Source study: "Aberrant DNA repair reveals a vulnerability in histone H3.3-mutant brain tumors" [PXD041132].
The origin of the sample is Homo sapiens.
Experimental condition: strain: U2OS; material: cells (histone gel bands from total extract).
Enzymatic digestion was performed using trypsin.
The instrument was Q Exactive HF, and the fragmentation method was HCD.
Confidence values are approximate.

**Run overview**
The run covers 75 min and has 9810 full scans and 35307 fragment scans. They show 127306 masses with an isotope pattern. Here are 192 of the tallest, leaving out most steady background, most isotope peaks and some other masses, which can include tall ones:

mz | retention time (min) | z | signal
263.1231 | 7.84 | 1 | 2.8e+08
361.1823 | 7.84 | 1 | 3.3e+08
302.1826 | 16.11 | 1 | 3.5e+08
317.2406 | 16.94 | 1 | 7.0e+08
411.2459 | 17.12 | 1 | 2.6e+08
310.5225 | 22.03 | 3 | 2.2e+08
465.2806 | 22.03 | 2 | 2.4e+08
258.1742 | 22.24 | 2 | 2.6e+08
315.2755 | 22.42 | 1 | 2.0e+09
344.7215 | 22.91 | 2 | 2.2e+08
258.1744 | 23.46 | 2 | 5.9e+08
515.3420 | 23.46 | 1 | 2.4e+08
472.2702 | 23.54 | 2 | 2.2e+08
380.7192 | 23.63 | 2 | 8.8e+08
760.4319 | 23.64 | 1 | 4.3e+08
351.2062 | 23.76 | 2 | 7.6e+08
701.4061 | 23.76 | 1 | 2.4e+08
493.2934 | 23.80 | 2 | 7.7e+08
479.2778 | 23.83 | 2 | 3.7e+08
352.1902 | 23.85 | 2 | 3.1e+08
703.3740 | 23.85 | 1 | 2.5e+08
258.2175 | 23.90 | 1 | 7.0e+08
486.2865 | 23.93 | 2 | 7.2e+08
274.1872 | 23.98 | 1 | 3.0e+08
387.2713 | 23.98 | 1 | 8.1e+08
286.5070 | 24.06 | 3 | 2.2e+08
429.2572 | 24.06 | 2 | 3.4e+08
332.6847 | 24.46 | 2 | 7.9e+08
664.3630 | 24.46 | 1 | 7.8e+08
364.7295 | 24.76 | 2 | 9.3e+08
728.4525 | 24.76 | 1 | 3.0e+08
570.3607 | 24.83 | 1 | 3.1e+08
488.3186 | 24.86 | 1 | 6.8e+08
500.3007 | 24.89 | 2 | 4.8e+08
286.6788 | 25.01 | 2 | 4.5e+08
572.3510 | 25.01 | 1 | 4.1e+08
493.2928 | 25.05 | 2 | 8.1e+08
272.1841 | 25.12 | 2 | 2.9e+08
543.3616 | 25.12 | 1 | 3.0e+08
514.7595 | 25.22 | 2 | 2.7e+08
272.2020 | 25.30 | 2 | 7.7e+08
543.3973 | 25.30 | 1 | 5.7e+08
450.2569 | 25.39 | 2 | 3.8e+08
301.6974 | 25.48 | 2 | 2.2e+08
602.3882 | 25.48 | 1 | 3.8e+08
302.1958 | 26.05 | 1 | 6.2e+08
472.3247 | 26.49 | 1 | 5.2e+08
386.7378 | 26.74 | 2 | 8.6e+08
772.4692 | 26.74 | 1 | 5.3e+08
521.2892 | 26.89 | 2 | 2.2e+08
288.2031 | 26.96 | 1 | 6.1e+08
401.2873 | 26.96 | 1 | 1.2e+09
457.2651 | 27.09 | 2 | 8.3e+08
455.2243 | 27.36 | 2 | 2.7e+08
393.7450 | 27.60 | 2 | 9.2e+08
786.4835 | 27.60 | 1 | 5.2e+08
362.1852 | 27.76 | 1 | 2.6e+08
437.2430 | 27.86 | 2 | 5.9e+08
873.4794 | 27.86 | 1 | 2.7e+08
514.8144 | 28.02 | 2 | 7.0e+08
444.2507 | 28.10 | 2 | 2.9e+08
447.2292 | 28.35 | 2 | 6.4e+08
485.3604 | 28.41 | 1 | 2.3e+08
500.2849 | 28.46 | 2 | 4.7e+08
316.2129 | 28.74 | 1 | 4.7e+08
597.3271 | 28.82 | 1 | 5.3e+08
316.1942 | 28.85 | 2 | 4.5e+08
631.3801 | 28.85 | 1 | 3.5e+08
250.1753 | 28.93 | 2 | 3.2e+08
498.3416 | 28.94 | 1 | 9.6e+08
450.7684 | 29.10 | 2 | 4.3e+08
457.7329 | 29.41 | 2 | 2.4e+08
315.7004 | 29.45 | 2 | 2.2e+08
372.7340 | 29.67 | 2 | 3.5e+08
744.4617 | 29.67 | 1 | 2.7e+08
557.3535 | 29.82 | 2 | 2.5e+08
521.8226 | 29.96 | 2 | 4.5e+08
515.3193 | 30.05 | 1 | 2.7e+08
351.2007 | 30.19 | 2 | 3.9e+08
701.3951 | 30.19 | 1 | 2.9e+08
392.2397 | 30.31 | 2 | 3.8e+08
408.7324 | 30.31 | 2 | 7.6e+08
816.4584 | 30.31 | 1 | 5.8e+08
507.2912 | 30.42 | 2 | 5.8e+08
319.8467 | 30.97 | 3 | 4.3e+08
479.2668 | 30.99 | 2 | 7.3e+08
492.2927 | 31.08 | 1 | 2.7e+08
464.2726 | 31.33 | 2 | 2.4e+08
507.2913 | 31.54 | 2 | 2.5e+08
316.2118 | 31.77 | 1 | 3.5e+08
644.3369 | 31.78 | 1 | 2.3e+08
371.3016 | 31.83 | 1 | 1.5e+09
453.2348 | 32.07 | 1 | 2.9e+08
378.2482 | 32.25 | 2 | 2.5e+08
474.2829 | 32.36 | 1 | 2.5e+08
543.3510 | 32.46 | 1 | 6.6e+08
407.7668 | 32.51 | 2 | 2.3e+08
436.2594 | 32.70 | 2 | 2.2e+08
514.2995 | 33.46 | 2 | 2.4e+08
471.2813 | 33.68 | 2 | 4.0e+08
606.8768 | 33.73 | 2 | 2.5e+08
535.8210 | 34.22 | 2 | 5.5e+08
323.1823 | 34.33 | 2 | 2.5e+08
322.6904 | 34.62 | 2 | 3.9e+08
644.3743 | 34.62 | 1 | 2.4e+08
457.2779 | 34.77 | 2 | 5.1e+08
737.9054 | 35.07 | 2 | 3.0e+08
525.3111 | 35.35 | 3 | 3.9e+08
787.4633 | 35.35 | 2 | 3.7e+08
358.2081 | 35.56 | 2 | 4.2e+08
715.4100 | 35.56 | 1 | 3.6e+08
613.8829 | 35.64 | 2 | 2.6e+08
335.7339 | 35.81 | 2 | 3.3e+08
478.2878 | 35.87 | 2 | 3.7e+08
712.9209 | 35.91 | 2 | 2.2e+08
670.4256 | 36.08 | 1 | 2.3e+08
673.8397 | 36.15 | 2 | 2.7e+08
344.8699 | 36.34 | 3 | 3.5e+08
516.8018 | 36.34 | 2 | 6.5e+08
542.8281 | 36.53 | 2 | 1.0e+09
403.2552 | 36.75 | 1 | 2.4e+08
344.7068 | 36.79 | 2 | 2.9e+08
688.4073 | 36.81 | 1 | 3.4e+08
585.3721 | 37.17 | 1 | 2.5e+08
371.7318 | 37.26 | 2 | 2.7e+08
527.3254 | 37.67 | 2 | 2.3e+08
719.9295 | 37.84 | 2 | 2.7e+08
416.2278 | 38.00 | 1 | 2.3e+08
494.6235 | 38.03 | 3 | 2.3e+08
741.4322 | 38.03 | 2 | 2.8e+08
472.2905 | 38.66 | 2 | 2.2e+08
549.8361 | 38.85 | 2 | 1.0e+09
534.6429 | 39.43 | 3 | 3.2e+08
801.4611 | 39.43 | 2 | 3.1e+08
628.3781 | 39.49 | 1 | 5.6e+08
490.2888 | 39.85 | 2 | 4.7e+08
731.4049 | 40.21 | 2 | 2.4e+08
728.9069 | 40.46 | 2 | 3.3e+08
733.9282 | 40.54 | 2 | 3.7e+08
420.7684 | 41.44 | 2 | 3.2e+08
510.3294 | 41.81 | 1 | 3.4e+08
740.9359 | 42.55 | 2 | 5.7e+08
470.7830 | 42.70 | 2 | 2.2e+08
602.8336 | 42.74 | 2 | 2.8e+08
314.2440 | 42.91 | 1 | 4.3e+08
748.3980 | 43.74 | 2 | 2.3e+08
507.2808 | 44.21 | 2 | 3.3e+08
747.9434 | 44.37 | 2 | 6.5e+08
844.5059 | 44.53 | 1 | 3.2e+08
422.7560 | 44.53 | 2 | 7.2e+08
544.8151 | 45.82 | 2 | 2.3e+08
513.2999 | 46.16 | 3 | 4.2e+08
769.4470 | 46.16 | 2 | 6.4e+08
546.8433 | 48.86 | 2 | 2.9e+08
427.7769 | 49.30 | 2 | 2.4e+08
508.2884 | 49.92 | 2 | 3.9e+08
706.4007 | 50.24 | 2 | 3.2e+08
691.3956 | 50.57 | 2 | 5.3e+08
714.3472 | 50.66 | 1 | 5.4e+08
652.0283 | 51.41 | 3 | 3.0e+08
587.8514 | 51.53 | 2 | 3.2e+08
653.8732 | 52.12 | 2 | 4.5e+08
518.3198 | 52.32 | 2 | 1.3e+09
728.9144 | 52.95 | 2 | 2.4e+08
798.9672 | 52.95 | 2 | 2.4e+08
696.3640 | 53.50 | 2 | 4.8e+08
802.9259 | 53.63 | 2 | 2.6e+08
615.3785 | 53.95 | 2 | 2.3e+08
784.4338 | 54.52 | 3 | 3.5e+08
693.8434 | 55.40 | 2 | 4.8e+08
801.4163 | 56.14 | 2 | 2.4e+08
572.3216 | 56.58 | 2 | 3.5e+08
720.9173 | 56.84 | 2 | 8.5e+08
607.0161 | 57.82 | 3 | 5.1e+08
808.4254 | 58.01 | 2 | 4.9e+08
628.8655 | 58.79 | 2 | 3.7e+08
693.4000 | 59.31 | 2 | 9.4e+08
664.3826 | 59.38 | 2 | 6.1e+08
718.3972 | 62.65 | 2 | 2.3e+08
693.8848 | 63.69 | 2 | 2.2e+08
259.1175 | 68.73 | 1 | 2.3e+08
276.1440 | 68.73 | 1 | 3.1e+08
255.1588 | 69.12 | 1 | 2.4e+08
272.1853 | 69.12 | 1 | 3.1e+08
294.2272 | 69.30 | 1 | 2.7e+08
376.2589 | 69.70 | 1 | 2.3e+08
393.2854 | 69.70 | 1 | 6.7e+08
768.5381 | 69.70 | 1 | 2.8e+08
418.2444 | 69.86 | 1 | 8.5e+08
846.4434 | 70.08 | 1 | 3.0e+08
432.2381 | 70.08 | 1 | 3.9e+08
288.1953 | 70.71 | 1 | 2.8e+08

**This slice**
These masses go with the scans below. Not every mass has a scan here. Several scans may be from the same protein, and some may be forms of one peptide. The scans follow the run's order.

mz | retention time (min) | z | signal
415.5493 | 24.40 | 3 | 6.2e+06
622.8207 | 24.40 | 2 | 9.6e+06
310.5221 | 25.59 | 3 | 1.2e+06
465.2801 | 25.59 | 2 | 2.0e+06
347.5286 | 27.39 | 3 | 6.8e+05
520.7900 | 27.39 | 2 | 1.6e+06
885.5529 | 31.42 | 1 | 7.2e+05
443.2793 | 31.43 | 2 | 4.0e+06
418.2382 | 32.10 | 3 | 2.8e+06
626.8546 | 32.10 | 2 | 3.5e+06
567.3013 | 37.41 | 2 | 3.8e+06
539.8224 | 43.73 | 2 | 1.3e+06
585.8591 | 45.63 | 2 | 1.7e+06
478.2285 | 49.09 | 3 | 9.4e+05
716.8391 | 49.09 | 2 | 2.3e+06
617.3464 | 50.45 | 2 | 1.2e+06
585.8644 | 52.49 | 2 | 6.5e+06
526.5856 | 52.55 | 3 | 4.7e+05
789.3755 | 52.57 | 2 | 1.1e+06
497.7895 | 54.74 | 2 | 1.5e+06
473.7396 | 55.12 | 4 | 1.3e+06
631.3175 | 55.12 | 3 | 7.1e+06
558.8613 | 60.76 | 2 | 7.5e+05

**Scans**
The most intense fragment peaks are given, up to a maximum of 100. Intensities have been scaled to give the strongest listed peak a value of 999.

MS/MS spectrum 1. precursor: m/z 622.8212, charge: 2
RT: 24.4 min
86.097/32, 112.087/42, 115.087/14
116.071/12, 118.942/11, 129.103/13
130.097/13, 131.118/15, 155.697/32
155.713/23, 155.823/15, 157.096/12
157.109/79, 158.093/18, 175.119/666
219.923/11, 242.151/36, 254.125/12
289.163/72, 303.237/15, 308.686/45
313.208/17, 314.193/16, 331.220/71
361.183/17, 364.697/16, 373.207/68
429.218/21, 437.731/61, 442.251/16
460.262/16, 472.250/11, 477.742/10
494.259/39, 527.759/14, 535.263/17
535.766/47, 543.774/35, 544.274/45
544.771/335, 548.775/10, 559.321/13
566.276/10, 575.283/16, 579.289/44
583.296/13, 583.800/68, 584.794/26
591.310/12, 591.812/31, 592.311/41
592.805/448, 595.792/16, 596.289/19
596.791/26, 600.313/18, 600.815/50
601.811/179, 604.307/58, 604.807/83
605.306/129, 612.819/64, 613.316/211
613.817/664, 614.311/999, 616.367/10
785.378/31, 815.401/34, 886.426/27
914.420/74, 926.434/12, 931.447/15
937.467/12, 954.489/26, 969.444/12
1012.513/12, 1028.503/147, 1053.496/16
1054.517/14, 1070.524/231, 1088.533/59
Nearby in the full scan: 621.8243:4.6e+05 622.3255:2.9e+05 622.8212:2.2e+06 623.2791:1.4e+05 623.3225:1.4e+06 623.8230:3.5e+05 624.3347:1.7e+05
First choice: LQEEERERR
Conf.: 0.99
Interpreted peaks:
ion	m/z
Imm-L/I	86.097
Imm-R-NH3	112.087
y1-H2O	157.109
y1-NH3	158.093
y1	175.119
b2	242.151
y4^2+	308.686
y2-H2O	313.208
y2-NH3	314.193
y2	331.220
y5-NH3^2+	364.697
y5^2+	373.207
y6-NH3^2+	429.218
y6^2+	437.731
y3-H2O	442.251
y3	460.262
b8^2+	535.766
y8^2+	566.276
parent-H2O^2+	613.817
parent-NH3^2+	614.311
y4	616.367
b6	785.378
a7	886.426
b7	914.420
b8-NH3	1053.496
b8	1070.524

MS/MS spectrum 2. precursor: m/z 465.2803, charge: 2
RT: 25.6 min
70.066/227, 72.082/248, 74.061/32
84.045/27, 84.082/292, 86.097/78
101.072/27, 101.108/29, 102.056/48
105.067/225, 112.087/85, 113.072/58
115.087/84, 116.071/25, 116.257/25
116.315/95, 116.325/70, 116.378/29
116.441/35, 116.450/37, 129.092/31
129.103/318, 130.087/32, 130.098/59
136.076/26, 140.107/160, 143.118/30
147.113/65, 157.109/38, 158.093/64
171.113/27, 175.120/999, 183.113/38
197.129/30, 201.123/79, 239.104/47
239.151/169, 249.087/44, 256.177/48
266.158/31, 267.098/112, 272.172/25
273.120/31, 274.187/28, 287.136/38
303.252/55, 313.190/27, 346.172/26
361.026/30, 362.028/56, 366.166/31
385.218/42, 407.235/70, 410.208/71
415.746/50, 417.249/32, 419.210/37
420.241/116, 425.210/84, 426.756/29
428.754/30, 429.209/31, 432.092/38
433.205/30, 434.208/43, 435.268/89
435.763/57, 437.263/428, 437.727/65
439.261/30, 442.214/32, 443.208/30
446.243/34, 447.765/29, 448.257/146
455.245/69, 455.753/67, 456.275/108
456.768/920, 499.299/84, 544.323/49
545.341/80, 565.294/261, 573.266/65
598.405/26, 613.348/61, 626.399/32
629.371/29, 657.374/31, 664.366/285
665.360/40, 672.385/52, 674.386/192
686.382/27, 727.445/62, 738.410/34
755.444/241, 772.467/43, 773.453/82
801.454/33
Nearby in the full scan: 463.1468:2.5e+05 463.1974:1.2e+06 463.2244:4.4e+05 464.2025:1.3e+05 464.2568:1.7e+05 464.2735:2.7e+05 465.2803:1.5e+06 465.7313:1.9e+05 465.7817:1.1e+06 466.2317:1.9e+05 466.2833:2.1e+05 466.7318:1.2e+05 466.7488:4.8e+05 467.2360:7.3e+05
First choice: VREKIER
Conf.: 0.85
Runners-up: something unlisted (0.15)
Interpreted peaks:
ion	m/z
Imm-V	72.082
Imm-E-H2O	84.045
Imm-K-NH3	84.082
Imm-L/I	86.097
Imm-K	101.108
Imm-E	102.056
Imm-R-NH3	112.087
y1-H2O	157.109
y1-NH3	158.093
y1	175.120
b2-NH3	239.151
b2	256.177
y2-NH3	287.136
b3	385.218
y6-NH3^2+	407.235
y6^2+	415.746
y3	417.249
parent-H2O^2+	456.275
parent-NH3^2+	456.768
y4	545.341
a5	598.405
b5	626.399
y5	674.386
a6	727.445
b6-NH3	738.410
b6	755.444

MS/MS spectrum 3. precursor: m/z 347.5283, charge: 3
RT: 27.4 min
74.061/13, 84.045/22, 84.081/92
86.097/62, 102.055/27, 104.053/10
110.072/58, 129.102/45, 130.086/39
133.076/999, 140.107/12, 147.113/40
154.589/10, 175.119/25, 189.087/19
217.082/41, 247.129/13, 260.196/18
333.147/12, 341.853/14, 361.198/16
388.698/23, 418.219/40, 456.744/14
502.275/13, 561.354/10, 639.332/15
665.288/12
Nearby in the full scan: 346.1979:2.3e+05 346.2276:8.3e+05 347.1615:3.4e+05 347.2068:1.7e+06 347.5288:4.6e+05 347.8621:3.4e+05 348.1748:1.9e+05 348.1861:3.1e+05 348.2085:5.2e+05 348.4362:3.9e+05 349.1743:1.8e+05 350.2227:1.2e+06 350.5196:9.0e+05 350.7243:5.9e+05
First choice: KSHEAEVLK
Conf.: 0.90
Interpreted peaks:
ion	m/z
y1^2+	74.061
Imm-E-H2O	84.045
Imm-K-NH3	84.081
Imm-L/I	86.097
Imm-E	102.055
Imm-H	110.072
y1-H2O	129.102
y1-NH3	130.086
y1	147.113
y2	260.196
b6-NH3^2+	333.147
parent-NH3^3+	341.853
y8^2+	456.744
b6-NH3	665.288

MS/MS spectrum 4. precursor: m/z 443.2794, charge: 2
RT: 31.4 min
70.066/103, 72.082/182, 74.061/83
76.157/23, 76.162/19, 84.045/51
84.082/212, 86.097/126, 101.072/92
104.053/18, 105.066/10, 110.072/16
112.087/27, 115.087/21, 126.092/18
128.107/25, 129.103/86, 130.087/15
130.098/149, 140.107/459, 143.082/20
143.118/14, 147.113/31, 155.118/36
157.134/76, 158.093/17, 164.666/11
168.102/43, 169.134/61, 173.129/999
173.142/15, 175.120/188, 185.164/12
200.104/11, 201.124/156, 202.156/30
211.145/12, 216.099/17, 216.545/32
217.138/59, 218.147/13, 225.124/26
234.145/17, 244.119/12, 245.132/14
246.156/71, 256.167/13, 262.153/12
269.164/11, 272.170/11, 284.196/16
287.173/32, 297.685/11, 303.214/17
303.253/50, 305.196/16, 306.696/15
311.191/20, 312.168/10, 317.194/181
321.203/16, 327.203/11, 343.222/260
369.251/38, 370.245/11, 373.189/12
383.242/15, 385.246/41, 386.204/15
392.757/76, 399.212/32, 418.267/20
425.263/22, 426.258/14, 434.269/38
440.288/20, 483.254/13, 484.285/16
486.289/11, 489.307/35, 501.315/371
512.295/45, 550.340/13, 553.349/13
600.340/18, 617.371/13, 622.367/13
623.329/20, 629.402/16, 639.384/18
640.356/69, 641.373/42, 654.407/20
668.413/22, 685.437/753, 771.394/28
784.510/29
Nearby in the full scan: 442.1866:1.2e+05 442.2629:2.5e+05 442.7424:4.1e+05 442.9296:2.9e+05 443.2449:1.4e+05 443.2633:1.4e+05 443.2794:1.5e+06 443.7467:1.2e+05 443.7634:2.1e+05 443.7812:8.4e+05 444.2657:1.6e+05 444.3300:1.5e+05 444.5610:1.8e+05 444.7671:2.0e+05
First choice: TVK[Propionyl]K[Propionyl]AAR
Conf.: 0.90
Interpreted peaks:
ion	m/z
Imm-V	72.082
a1	74.061
Imm-R-NH3	112.087
int AA-CO	115.087
int AA	143.082
y1-NH3	158.093
a2	173.129
y1	175.120
b2	201.124
y2	246.156
int K[Propionyl]A	256.167
int VK[Propionyl]	284.196
y3	317.194
int K[Propionyl]AA	327.203
y5^2+	343.222
int K[Propionyl]K[Propionyl]	369.251
b3	385.246
y6^2+	392.757
int K[Propionyl]K[Propionyl]A	440.288
y4-NH3	484.285
y4	501.315
y5-NH3	668.413
y5	685.437
y6	784.510

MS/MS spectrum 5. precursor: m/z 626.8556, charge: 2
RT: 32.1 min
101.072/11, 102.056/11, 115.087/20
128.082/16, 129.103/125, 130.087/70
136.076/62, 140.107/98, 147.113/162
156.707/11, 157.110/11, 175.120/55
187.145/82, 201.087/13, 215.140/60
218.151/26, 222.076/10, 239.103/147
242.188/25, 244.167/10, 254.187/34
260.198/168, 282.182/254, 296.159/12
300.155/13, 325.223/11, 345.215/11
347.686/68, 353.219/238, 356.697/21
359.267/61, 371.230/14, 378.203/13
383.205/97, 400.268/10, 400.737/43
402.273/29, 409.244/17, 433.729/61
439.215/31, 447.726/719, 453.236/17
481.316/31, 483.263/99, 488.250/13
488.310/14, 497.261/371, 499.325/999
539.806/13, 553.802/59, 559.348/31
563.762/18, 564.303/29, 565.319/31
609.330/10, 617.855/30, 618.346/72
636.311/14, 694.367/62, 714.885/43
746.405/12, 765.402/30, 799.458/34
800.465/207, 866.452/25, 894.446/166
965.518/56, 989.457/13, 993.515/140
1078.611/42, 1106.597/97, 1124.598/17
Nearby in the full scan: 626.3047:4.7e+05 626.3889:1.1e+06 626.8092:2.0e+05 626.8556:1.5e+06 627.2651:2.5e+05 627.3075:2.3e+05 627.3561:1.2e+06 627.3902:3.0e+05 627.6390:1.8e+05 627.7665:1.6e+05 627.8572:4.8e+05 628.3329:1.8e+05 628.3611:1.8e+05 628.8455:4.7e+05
First choice: RK[Propionyl]SHEAEVLK
Conf.: 0.85
Runners-up: something unlisted (0.15)
Interpreted peaks:
ion	m/z
Imm-E	102.056
y1-H2O	129.103
y1-NH3	130.087
y1	147.113
int EA	201.087
y2-H2O	242.188
y2	260.198
int AEV	300.155
b5^2+	347.686
y3	359.267
b6^2+	383.205
a3	400.268
b7-NH3^2+	439.215
b7^2+	447.726
y4	488.310
b8^2+	497.261
b9^2+	553.802
y5	559.348
b4	565.319
parent-H2O^2+	617.855
parent-NH3^2+	618.346
b5	694.367
b6	765.402
a7	866.452
b7	894.446
a8	965.518
b8	993.515
a9	1078.611
b9	1106.597

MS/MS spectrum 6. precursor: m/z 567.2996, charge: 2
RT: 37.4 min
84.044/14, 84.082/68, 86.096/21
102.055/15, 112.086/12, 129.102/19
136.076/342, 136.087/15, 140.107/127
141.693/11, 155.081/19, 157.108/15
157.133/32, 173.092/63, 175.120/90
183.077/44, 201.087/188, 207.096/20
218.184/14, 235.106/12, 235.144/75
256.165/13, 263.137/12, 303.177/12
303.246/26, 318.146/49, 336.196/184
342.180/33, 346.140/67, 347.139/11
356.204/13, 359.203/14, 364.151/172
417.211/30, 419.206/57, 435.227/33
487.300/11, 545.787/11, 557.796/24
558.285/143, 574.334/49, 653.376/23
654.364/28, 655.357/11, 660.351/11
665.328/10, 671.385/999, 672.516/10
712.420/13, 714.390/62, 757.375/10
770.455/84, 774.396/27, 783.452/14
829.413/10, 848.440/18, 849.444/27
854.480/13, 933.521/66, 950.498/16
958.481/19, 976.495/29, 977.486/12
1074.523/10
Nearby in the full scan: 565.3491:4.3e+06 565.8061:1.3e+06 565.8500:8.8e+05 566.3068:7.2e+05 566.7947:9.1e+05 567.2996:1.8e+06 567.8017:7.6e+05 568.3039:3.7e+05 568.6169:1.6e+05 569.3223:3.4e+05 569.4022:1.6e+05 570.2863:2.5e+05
First choice: FSEVQALPSR
Conf.: 0.55
Runners-up: RFDLQNPSR via the M+1 peak (0.15); something unlisted (0.30)
Interpreted peaks, taking the likeliest candidate:
ion	m/z
Imm-E-H2O	84.044
Imm-L/I	86.096
Imm-E	102.055
Imm-R-NH3	112.086
y1-H2O	157.108
y1	175.120
b2	235.106
y6^2+	336.196
y3-NH3	342.180
b3-H2O	346.140
y3	359.203
b3	364.151
y6-H2O	653.376
y6-NH3	654.364
y6	671.385
b7-H2O	757.375
y7	770.455

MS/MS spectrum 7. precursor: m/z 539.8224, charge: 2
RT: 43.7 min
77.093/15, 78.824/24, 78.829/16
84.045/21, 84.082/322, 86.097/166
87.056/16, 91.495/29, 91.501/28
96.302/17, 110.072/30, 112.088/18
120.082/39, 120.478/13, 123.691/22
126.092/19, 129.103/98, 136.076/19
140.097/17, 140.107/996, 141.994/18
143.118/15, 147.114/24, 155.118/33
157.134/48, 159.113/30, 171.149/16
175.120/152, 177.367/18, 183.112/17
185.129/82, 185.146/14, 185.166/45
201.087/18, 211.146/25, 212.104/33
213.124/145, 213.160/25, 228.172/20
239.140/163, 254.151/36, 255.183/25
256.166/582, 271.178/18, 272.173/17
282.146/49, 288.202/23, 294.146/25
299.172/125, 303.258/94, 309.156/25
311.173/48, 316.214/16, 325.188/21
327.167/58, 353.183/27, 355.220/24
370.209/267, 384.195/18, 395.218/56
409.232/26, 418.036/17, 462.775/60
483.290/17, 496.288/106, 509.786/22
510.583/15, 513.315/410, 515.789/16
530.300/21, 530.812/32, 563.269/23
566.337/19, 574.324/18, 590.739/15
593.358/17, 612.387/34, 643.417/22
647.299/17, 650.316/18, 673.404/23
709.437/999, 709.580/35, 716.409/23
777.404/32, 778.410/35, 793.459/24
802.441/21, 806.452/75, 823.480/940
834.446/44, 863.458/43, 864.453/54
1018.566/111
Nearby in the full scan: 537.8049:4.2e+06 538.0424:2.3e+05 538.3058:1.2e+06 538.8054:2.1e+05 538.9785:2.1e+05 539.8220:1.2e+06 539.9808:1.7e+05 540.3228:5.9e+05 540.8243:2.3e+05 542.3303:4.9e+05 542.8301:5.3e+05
First choice: AK[Propionyl]NPVPQLR
Conf.: 0.90
Interpreted peaks:
ion	m/z
Imm-Q-NH3	84.045
Imm-L/I	86.097
Imm-N	87.056
Imm-R-NH3	112.088
y1	175.120
int NP	212.104
a2	228.172
b2-NH3	239.140
b2	256.166
y2-NH3	271.178
y2	288.202
int K[Propionyl]N	299.172
int NPV	311.173
int VPQ	325.188
b3-NH3	353.183
y6^2+	355.220
b3	370.209
y4-NH3	496.288
y4	513.315
y5	612.387
y6	709.437
y7-NH3	806.452
y7	823.480

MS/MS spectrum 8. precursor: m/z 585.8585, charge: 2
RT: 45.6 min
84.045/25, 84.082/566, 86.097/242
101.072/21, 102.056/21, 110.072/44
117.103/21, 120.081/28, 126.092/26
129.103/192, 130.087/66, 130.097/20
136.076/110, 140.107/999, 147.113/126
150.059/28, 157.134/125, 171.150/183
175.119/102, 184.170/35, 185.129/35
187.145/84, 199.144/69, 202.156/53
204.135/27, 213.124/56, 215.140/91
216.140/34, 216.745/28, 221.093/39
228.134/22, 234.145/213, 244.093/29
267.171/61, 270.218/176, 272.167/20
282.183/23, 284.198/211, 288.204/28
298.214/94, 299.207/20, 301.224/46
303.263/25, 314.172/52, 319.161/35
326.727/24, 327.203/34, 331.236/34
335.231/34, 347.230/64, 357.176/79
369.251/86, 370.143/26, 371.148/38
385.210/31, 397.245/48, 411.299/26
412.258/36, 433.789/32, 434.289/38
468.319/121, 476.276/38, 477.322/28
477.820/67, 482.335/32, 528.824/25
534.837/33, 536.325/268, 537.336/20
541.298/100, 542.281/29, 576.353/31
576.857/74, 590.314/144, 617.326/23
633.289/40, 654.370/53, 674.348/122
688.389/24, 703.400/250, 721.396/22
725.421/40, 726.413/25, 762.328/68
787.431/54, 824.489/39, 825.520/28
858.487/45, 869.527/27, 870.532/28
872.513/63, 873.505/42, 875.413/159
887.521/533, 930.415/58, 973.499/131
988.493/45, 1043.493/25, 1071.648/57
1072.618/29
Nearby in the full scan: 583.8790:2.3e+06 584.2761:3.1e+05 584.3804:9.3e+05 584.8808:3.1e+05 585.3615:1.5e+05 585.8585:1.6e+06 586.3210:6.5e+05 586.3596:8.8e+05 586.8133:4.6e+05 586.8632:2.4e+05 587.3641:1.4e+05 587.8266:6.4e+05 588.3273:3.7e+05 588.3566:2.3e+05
First choice: VK[Propionyl]K[Propionyl]LNEISK
Conf.: 0.90
Interpreted peaks:
ion	m/z
Imm-E-H2O	84.045
Imm-K-NH3	84.082
Imm-L/I	86.097
Imm-E	102.056
y1-H2O	129.103
y1-NH3	130.087
y1	147.113
y2	234.145
b2-NH3	267.171
b2	284.198
y3	347.230
int LNE	357.176
int K[Propionyl]LN	412.258
b3	468.319
y4	476.276
int K[Propionyl]K[Propionyl]L	482.335
y8^2+	536.325
int K[Propionyl]LNE	541.298
parent-H2O^2+	576.857
y5	590.314
y6	703.400
b6	824.489
y7	887.521
y8	1071.648

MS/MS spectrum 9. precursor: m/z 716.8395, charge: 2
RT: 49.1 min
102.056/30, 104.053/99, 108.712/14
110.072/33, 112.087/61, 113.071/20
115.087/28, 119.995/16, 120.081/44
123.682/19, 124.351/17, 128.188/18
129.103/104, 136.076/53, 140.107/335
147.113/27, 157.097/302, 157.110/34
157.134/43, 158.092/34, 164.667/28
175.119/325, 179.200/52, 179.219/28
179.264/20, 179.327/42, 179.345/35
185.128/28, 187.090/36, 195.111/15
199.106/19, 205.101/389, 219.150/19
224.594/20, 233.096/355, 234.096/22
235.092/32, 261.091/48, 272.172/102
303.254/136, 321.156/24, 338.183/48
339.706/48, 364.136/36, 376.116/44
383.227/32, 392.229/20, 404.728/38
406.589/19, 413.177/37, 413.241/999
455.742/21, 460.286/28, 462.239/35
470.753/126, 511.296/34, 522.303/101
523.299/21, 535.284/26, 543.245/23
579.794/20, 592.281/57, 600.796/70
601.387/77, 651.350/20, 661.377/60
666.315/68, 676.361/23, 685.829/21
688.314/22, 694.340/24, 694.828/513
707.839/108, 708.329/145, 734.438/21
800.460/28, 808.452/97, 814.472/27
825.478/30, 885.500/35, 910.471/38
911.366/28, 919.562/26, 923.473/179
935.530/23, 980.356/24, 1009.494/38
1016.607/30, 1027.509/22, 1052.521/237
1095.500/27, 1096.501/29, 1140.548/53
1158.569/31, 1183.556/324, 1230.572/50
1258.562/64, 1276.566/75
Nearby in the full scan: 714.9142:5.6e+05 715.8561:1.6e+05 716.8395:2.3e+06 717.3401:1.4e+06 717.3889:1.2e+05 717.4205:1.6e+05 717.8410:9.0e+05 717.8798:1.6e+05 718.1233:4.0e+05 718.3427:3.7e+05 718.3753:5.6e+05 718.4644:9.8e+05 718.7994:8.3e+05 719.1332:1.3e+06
First choice: TMMEDFRK[Propionyl]YR
Conf.: 0.90
Interpreted peaks:
ion	m/z
Imm-E	102.056
Imm-M	104.053
Imm-R-NH3	112.087
Imm-F	120.081
Imm-Y	136.076
y1-H2O	157.110
y1-NH3	158.092
y1	175.119
a2	205.101
b2	233.096
int ME	261.091
y2-NH3	321.156
y2	338.183
b3	364.136
int MED	376.116
y5-NH3^2+	404.728
y5^2+	413.241
y6-NH3^2+	462.239
y6^2+	470.753
y3	522.303
y8-NH3^2+	592.281
y8^2+	600.796
y4-NH3	661.377
y9^2+	666.315
parent-H2O^2+	707.839
parent-NH3^2+	708.329
y5-NH3	808.452
y5	825.478
b7	911.366
y6-NH3	923.473
y7-NH3	1052.521
b8	1095.500
b8 isotope	1096.501
y8-NH3	1183.556
a9	1230.572
b9	1258.562

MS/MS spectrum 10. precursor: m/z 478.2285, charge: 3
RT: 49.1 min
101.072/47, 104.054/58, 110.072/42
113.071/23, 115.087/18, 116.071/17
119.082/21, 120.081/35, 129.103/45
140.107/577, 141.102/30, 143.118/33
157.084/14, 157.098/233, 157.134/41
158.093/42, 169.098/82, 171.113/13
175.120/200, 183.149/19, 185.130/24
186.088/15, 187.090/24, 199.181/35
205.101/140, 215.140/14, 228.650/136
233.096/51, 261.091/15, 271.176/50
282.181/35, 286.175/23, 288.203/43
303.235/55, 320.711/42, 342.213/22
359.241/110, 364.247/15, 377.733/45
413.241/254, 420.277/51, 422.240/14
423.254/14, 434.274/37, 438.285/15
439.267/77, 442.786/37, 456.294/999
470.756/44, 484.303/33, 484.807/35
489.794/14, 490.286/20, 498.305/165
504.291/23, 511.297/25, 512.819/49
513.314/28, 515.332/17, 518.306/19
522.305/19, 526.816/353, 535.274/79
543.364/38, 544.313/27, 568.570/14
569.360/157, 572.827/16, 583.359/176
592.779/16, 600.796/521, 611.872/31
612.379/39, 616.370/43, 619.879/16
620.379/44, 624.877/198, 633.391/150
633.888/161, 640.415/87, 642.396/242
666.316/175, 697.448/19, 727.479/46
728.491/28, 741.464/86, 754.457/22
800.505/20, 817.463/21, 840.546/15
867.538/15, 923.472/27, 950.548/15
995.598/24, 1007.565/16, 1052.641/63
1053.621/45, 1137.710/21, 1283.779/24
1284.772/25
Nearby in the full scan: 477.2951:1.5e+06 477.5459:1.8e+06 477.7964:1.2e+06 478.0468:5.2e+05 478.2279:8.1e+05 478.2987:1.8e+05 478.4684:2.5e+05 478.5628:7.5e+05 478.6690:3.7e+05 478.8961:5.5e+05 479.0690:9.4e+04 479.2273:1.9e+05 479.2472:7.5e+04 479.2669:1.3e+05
The same neutral mass as scan 9, at another charge and at about the same time. The peaks in common include scan 9's b2, y1, y3, y5^2+, y6^2+, y8^2+ and y9^2+.
First choice: TMMEDFRK[Propionyl]YR
Conf.: 0.85
Runners-up: something unlisted (0.15)
Interpreted peaks:
ion	m/z
Imm-M	104.054
Imm-F	120.081
y1-NH3	158.093
y1	175.120
a2	205.101
b2	233.096
y5^2+	413.241
y6^2+	470.756
y3-H2O	504.291
y3	522.305
y7^2+	535.274
y8^2+	600.796
y9^2+	666.316
y6-NH3	923.472

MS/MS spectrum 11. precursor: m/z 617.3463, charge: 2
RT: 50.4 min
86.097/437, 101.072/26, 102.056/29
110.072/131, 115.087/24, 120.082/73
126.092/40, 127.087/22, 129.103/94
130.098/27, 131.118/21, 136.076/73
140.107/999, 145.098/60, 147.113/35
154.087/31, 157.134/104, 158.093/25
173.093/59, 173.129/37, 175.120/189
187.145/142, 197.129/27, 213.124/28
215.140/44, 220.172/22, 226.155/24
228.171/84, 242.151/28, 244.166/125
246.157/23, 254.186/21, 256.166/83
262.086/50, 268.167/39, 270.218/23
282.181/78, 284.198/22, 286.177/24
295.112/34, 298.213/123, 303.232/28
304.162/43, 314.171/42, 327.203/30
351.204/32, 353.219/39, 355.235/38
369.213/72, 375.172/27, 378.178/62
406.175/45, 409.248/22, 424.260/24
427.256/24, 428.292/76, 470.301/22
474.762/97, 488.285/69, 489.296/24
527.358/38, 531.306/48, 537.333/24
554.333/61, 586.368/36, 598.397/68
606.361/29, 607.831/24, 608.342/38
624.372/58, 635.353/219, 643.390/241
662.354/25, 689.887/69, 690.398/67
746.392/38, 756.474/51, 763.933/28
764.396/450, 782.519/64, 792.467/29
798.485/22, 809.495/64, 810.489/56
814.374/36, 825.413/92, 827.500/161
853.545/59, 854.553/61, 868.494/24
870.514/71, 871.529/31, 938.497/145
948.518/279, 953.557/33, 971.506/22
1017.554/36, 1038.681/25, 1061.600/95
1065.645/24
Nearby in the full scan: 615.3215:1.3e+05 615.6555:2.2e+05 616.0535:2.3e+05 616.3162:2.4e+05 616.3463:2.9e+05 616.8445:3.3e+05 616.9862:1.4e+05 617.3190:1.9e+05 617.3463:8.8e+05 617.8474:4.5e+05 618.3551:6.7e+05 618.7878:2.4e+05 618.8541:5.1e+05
First choice: ATLK[Propionyl]EFK[Propionyl]ER
Conf.: 0.90
Interpreted peaks:
ion	m/z
Imm-L/I	86.097
Imm-E	102.056
Imm-F	120.082
a2	145.098
y1-NH3	158.093
b2	173.093
y1	175.120
b3-H2O	268.167
b3	286.177
y2	304.162
int LK[Propionyl]E-H2O	409.248
int LK[Propionyl]E	427.256
b4	470.301
y6^2+	474.762
y3	488.285
y7^2+	531.306
parent-H2O^2+	608.342
y4	635.353
y5-H2O	746.392
y5	764.396
y6	948.518
y7	1061.600

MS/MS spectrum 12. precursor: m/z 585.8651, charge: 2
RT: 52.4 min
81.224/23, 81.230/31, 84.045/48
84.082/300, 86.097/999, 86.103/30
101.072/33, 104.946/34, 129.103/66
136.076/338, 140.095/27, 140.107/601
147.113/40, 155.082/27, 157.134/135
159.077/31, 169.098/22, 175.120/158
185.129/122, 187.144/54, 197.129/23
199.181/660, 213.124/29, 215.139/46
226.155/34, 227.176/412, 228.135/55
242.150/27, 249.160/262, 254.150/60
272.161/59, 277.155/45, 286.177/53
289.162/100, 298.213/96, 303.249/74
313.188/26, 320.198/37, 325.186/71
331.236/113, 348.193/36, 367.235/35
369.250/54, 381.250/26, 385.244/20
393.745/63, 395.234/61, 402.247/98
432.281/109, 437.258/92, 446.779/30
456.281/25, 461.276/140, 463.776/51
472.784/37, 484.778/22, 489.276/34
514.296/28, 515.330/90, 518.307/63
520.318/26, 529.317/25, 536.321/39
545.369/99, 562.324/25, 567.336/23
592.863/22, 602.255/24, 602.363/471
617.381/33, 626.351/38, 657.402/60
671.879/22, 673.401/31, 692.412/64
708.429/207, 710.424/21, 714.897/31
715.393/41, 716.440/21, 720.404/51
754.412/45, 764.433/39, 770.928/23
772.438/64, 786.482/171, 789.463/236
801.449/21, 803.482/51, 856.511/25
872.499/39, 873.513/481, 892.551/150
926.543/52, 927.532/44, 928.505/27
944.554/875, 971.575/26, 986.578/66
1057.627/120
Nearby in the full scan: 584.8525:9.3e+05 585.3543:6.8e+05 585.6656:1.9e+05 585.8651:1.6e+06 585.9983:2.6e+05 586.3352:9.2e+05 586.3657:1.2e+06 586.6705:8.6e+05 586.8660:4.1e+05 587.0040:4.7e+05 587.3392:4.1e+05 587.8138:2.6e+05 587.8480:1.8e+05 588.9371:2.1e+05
First choice: LLASK[Propionyl]SLLNR
Conf.: 0.90
Interpreted peaks:
ion	m/z
Imm-L/I	86.097
int LA-CO	157.134
int AS	159.077
y1	175.120
int LA	185.129
a2	199.181
b2	227.176
int LN	228.135
int SK[Propionyl]-H2O	254.150
int SK[Propionyl]	272.161
y2	289.162
b3	298.213
b4-H2O	367.235
b4	385.244
y6^2+	393.745
y3	402.247
y7^2+	437.258
int LASK[Propionyl]	456.281
y8-H2O^2+	463.776
y8^2+	472.784
y4	515.330
y9-H2O^2+	520.318
y9^2+	529.317
y5	602.363
y6	786.482
y7	873.513
y8-H2O	926.543
y8-NH3	927.532
y8	944.554
y9	1057.627

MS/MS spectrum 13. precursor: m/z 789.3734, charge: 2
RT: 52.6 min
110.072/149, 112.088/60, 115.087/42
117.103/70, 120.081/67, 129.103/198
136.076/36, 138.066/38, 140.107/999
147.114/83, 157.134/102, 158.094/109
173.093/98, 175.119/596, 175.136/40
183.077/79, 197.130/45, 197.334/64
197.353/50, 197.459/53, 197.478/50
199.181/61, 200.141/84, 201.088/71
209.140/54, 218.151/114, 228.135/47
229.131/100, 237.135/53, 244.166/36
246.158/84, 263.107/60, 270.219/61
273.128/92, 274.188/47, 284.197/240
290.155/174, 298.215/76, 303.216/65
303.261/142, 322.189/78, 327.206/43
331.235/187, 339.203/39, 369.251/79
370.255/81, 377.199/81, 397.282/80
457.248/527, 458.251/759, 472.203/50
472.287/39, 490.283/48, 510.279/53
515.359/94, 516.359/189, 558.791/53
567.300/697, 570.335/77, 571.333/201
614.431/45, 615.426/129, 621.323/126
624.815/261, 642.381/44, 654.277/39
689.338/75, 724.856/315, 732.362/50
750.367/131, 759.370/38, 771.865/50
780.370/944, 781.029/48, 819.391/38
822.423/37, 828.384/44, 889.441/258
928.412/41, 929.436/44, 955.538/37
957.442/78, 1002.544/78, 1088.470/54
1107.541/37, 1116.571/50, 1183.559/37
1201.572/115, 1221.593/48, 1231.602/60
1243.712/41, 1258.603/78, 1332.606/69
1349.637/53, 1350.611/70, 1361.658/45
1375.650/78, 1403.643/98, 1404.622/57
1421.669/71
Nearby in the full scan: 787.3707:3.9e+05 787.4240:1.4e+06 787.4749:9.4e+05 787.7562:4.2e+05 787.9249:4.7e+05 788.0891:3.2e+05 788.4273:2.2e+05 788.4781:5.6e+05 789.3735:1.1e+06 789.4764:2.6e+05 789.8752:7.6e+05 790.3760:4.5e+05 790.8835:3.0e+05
First choice: EAEDNIREMLMAR
Conf.: 0.99
Interpreted peaks:
ion	m/z
Imm-R-NH3	112.088
y1-NH3	158.094
a2	173.093
y1	175.119
b2-H2O	183.077
int NI-CO	200.141
b2	201.088
int NI	228.135
y2-NH3	229.131
y2	246.158
y3	377.199
int EDNI	472.203
y4	490.283
y8^2+	510.279
y9-NH3^2+	558.791
y9^2+	567.300
y5	621.323
y10^2+	624.815
b6-H2O	654.277
y11^2+	689.338
y12^2+	724.856
y6-H2O	732.362
y6	750.367
parent-H2O^2+	780.370
b7	828.384
y7-NH3	889.441
a8	929.436
b8	957.442
b9	1088.470
y9-NH3	1116.571
b10-H2O	1183.559
b10	1201.572
y10-NH3	1231.602
b11	1332.606
b12	1403.643

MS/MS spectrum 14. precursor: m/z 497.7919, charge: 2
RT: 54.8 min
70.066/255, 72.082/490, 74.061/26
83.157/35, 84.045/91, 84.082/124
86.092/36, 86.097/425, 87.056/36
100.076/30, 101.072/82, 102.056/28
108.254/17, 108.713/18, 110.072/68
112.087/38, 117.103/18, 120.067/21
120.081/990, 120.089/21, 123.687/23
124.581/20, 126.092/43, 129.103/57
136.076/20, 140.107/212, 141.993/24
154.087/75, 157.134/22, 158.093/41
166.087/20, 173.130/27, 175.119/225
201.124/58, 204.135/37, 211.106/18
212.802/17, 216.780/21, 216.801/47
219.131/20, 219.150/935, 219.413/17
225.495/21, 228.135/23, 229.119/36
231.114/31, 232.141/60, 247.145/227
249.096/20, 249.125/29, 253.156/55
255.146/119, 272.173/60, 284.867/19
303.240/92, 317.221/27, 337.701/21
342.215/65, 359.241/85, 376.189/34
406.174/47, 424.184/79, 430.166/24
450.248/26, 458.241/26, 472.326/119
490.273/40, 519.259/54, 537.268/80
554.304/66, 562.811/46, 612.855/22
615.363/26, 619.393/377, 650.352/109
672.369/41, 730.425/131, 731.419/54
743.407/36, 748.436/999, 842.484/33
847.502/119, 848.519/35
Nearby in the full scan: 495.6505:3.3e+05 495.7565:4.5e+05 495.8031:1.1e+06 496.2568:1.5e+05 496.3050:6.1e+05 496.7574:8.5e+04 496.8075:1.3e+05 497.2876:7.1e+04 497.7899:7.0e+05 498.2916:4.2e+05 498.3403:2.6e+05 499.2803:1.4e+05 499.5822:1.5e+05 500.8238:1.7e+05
First choice: FVEFLK[Propionyl]R
Conf.: 0.90
Interpreted peaks:
ion	m/z
Imm-V	72.082
Imm-E-H2O	84.045
Imm-L/I	86.097
Imm-E	102.056
Imm-R-NH3	112.087
Imm-F	120.081
y1-NH3	158.093
y1	175.119
int VE-CO	201.124
int VE-H2O	211.106
a2	219.150
int VE	229.119
b2	247.145
y2-NH3	342.215
y2	359.241
b3	376.189
y3	472.326
y4	619.393
y5-H2O	730.425
y5	748.436
y6	847.502

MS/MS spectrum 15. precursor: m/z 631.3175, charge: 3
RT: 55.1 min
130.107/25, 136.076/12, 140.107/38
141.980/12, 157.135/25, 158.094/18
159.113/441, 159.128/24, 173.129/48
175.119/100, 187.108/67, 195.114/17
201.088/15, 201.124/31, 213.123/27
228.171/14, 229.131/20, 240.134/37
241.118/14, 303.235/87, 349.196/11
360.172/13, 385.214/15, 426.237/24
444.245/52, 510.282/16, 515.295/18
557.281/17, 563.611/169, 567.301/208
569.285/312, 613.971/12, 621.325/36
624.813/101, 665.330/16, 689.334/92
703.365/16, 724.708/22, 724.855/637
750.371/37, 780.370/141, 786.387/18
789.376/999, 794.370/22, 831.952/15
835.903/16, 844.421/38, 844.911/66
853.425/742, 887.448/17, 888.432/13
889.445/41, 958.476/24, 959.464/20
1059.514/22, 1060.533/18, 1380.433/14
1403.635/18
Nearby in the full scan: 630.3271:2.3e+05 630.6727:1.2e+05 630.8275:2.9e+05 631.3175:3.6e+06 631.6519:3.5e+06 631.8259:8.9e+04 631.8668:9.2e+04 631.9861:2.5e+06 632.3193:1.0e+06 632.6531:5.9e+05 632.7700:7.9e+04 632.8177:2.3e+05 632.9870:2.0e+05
Compared with scan 13, the neutral mass is about 314.20 Da heavier. Shared peaks include that scan's y1, y5, y6, y8^2+, y9^2+, y10^2+, y11^2+ and y12^2+.
First choice: SVKEAEDNIREMLMAR
Conf.: 0.99
Interpreted peaks:
ion	m/z
y1-NH3	158.094
a2	159.113
y1	175.119
b2	187.108
int EA	201.088
int VK	228.171
y2-NH3	229.131
y3-NH3	360.172
b4-H2O	426.237
b4	444.245
y8^2+	510.282
y9^2+	567.301
y14^3+	569.285
y5	621.325
y10^2+	624.813
y11^2+	689.334
y12^2+	724.855
y6	750.371
y13-H2O^2+	780.370
y13^2+	789.376
y14-H2O^2+	844.421
y14-NH3^2+	844.911
y14^2+	853.425
y7-NH3	889.445

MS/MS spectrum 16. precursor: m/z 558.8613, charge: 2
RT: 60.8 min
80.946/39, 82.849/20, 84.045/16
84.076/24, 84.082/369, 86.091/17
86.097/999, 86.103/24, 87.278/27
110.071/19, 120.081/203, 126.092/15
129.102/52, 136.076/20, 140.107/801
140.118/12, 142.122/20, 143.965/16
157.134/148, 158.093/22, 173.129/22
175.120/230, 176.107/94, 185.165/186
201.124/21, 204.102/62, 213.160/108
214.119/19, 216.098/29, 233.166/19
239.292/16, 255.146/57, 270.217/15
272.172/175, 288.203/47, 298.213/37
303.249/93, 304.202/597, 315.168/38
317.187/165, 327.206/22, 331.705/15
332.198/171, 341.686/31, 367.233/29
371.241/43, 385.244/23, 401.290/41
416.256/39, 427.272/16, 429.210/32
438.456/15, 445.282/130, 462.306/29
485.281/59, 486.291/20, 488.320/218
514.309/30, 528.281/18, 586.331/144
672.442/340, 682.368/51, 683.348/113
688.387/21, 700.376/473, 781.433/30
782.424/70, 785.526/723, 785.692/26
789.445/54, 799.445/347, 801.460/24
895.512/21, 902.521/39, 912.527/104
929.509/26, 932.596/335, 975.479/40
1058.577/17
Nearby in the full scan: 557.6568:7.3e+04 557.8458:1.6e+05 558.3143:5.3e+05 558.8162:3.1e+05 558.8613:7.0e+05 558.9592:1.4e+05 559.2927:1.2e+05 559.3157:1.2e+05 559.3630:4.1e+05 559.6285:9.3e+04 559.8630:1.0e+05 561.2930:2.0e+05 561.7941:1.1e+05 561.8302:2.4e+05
First choice: K[Propionyl]FLK[Propionyl]SLIR
Conf.: 0.90
Interpreted peaks:
ion	m/z
Imm-L/I	86.097
Imm-F	120.081
a1	157.134
y1-NH3	158.093
int SL-CO	173.129
y1	175.120
int SL	201.124
int LK[Propionyl]-CO	270.217
y2	288.203
int LK[Propionyl]	298.213
a2	304.202
b2-NH3	315.168
b2	332.198
int LK[Propionyl]S-H2O	367.233
int LK[Propionyl]S	385.244
y3	401.290
b3-H2O	427.272
b3	445.282
y4	488.320
y5	672.442
y6	785.526
y7	932.596

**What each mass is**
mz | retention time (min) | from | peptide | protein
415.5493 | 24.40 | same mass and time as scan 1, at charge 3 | LQEEERERR | RPS17
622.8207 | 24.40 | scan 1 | LQEEERERR | RPS17
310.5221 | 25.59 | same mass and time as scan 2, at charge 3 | VREKIER | -
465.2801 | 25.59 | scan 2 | VREKIER | -
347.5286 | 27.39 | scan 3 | KSHEAEVLK | STMN1
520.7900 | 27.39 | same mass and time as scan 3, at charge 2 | KSHEAEVLK | STMN1
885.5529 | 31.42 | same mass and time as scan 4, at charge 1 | TVK[Propionyl]K[Propionyl]AAR | RPS17
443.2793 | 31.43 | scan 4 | TVK[Propionyl]K[Propionyl]AAR | RPS17
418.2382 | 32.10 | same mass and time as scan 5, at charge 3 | RK[Propionyl]SHEAEVLK | STMN1
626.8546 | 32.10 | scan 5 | RK[Propionyl]SHEAEVLK | STMN1
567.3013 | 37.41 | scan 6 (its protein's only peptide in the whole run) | FSEVQALPSR (uncertain) | LGI3, if the peptide is right (rests on one peptide)
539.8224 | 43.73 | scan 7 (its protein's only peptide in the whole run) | AK[Propionyl]NPVPQLR | POLR2M (rests on one peptide)
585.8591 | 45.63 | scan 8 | VK[Propionyl]K[Propionyl]LNEISK | LGALS3
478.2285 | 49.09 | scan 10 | TMMEDFRK[Propionyl]YR | EIF3B
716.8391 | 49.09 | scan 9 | TMMEDFRK[Propionyl]YR | EIF3B
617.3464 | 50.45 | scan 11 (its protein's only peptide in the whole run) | ATLK[Propionyl]EFK[Propionyl]ER | SHMT1 (rests on one peptide)
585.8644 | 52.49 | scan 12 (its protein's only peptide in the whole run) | LLASK[Propionyl]SLLNR | SSR2 (rests on one peptide)
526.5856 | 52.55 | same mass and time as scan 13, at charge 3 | EAEDNIREMLMAR | PFDN1
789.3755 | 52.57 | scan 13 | EAEDNIREMLMAR | PFDN1
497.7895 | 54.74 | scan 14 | FVEFLK[Propionyl]R | KPNA1 (or a close relative)
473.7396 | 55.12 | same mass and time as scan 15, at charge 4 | SVKEAEDNIREMLMAR | PFDN1
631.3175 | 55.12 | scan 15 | SVKEAEDNIREMLMAR | PFDN1
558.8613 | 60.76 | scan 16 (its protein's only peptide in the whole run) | K[Propionyl]FLK[Propionyl]SLIR | FAM118A (rests on one peptide)

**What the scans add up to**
- Scans 1 and 4: 2 peptides of Small ribosomal subunit protein eS17 (RPS17, P08708). These scans cover residues 8-14 and 73-81 of its 135 residues.
- Scans 3 and 5: 2 peptides of Stathmin (STMN1, P16949). These scans cover residues 61-70 of its 149 residues.
- Scans 13 and 15: 2 peptides of Prefoldin subunit 1 (PFDN1, O60925). These scans cover residues 104-119 of its 122 residues.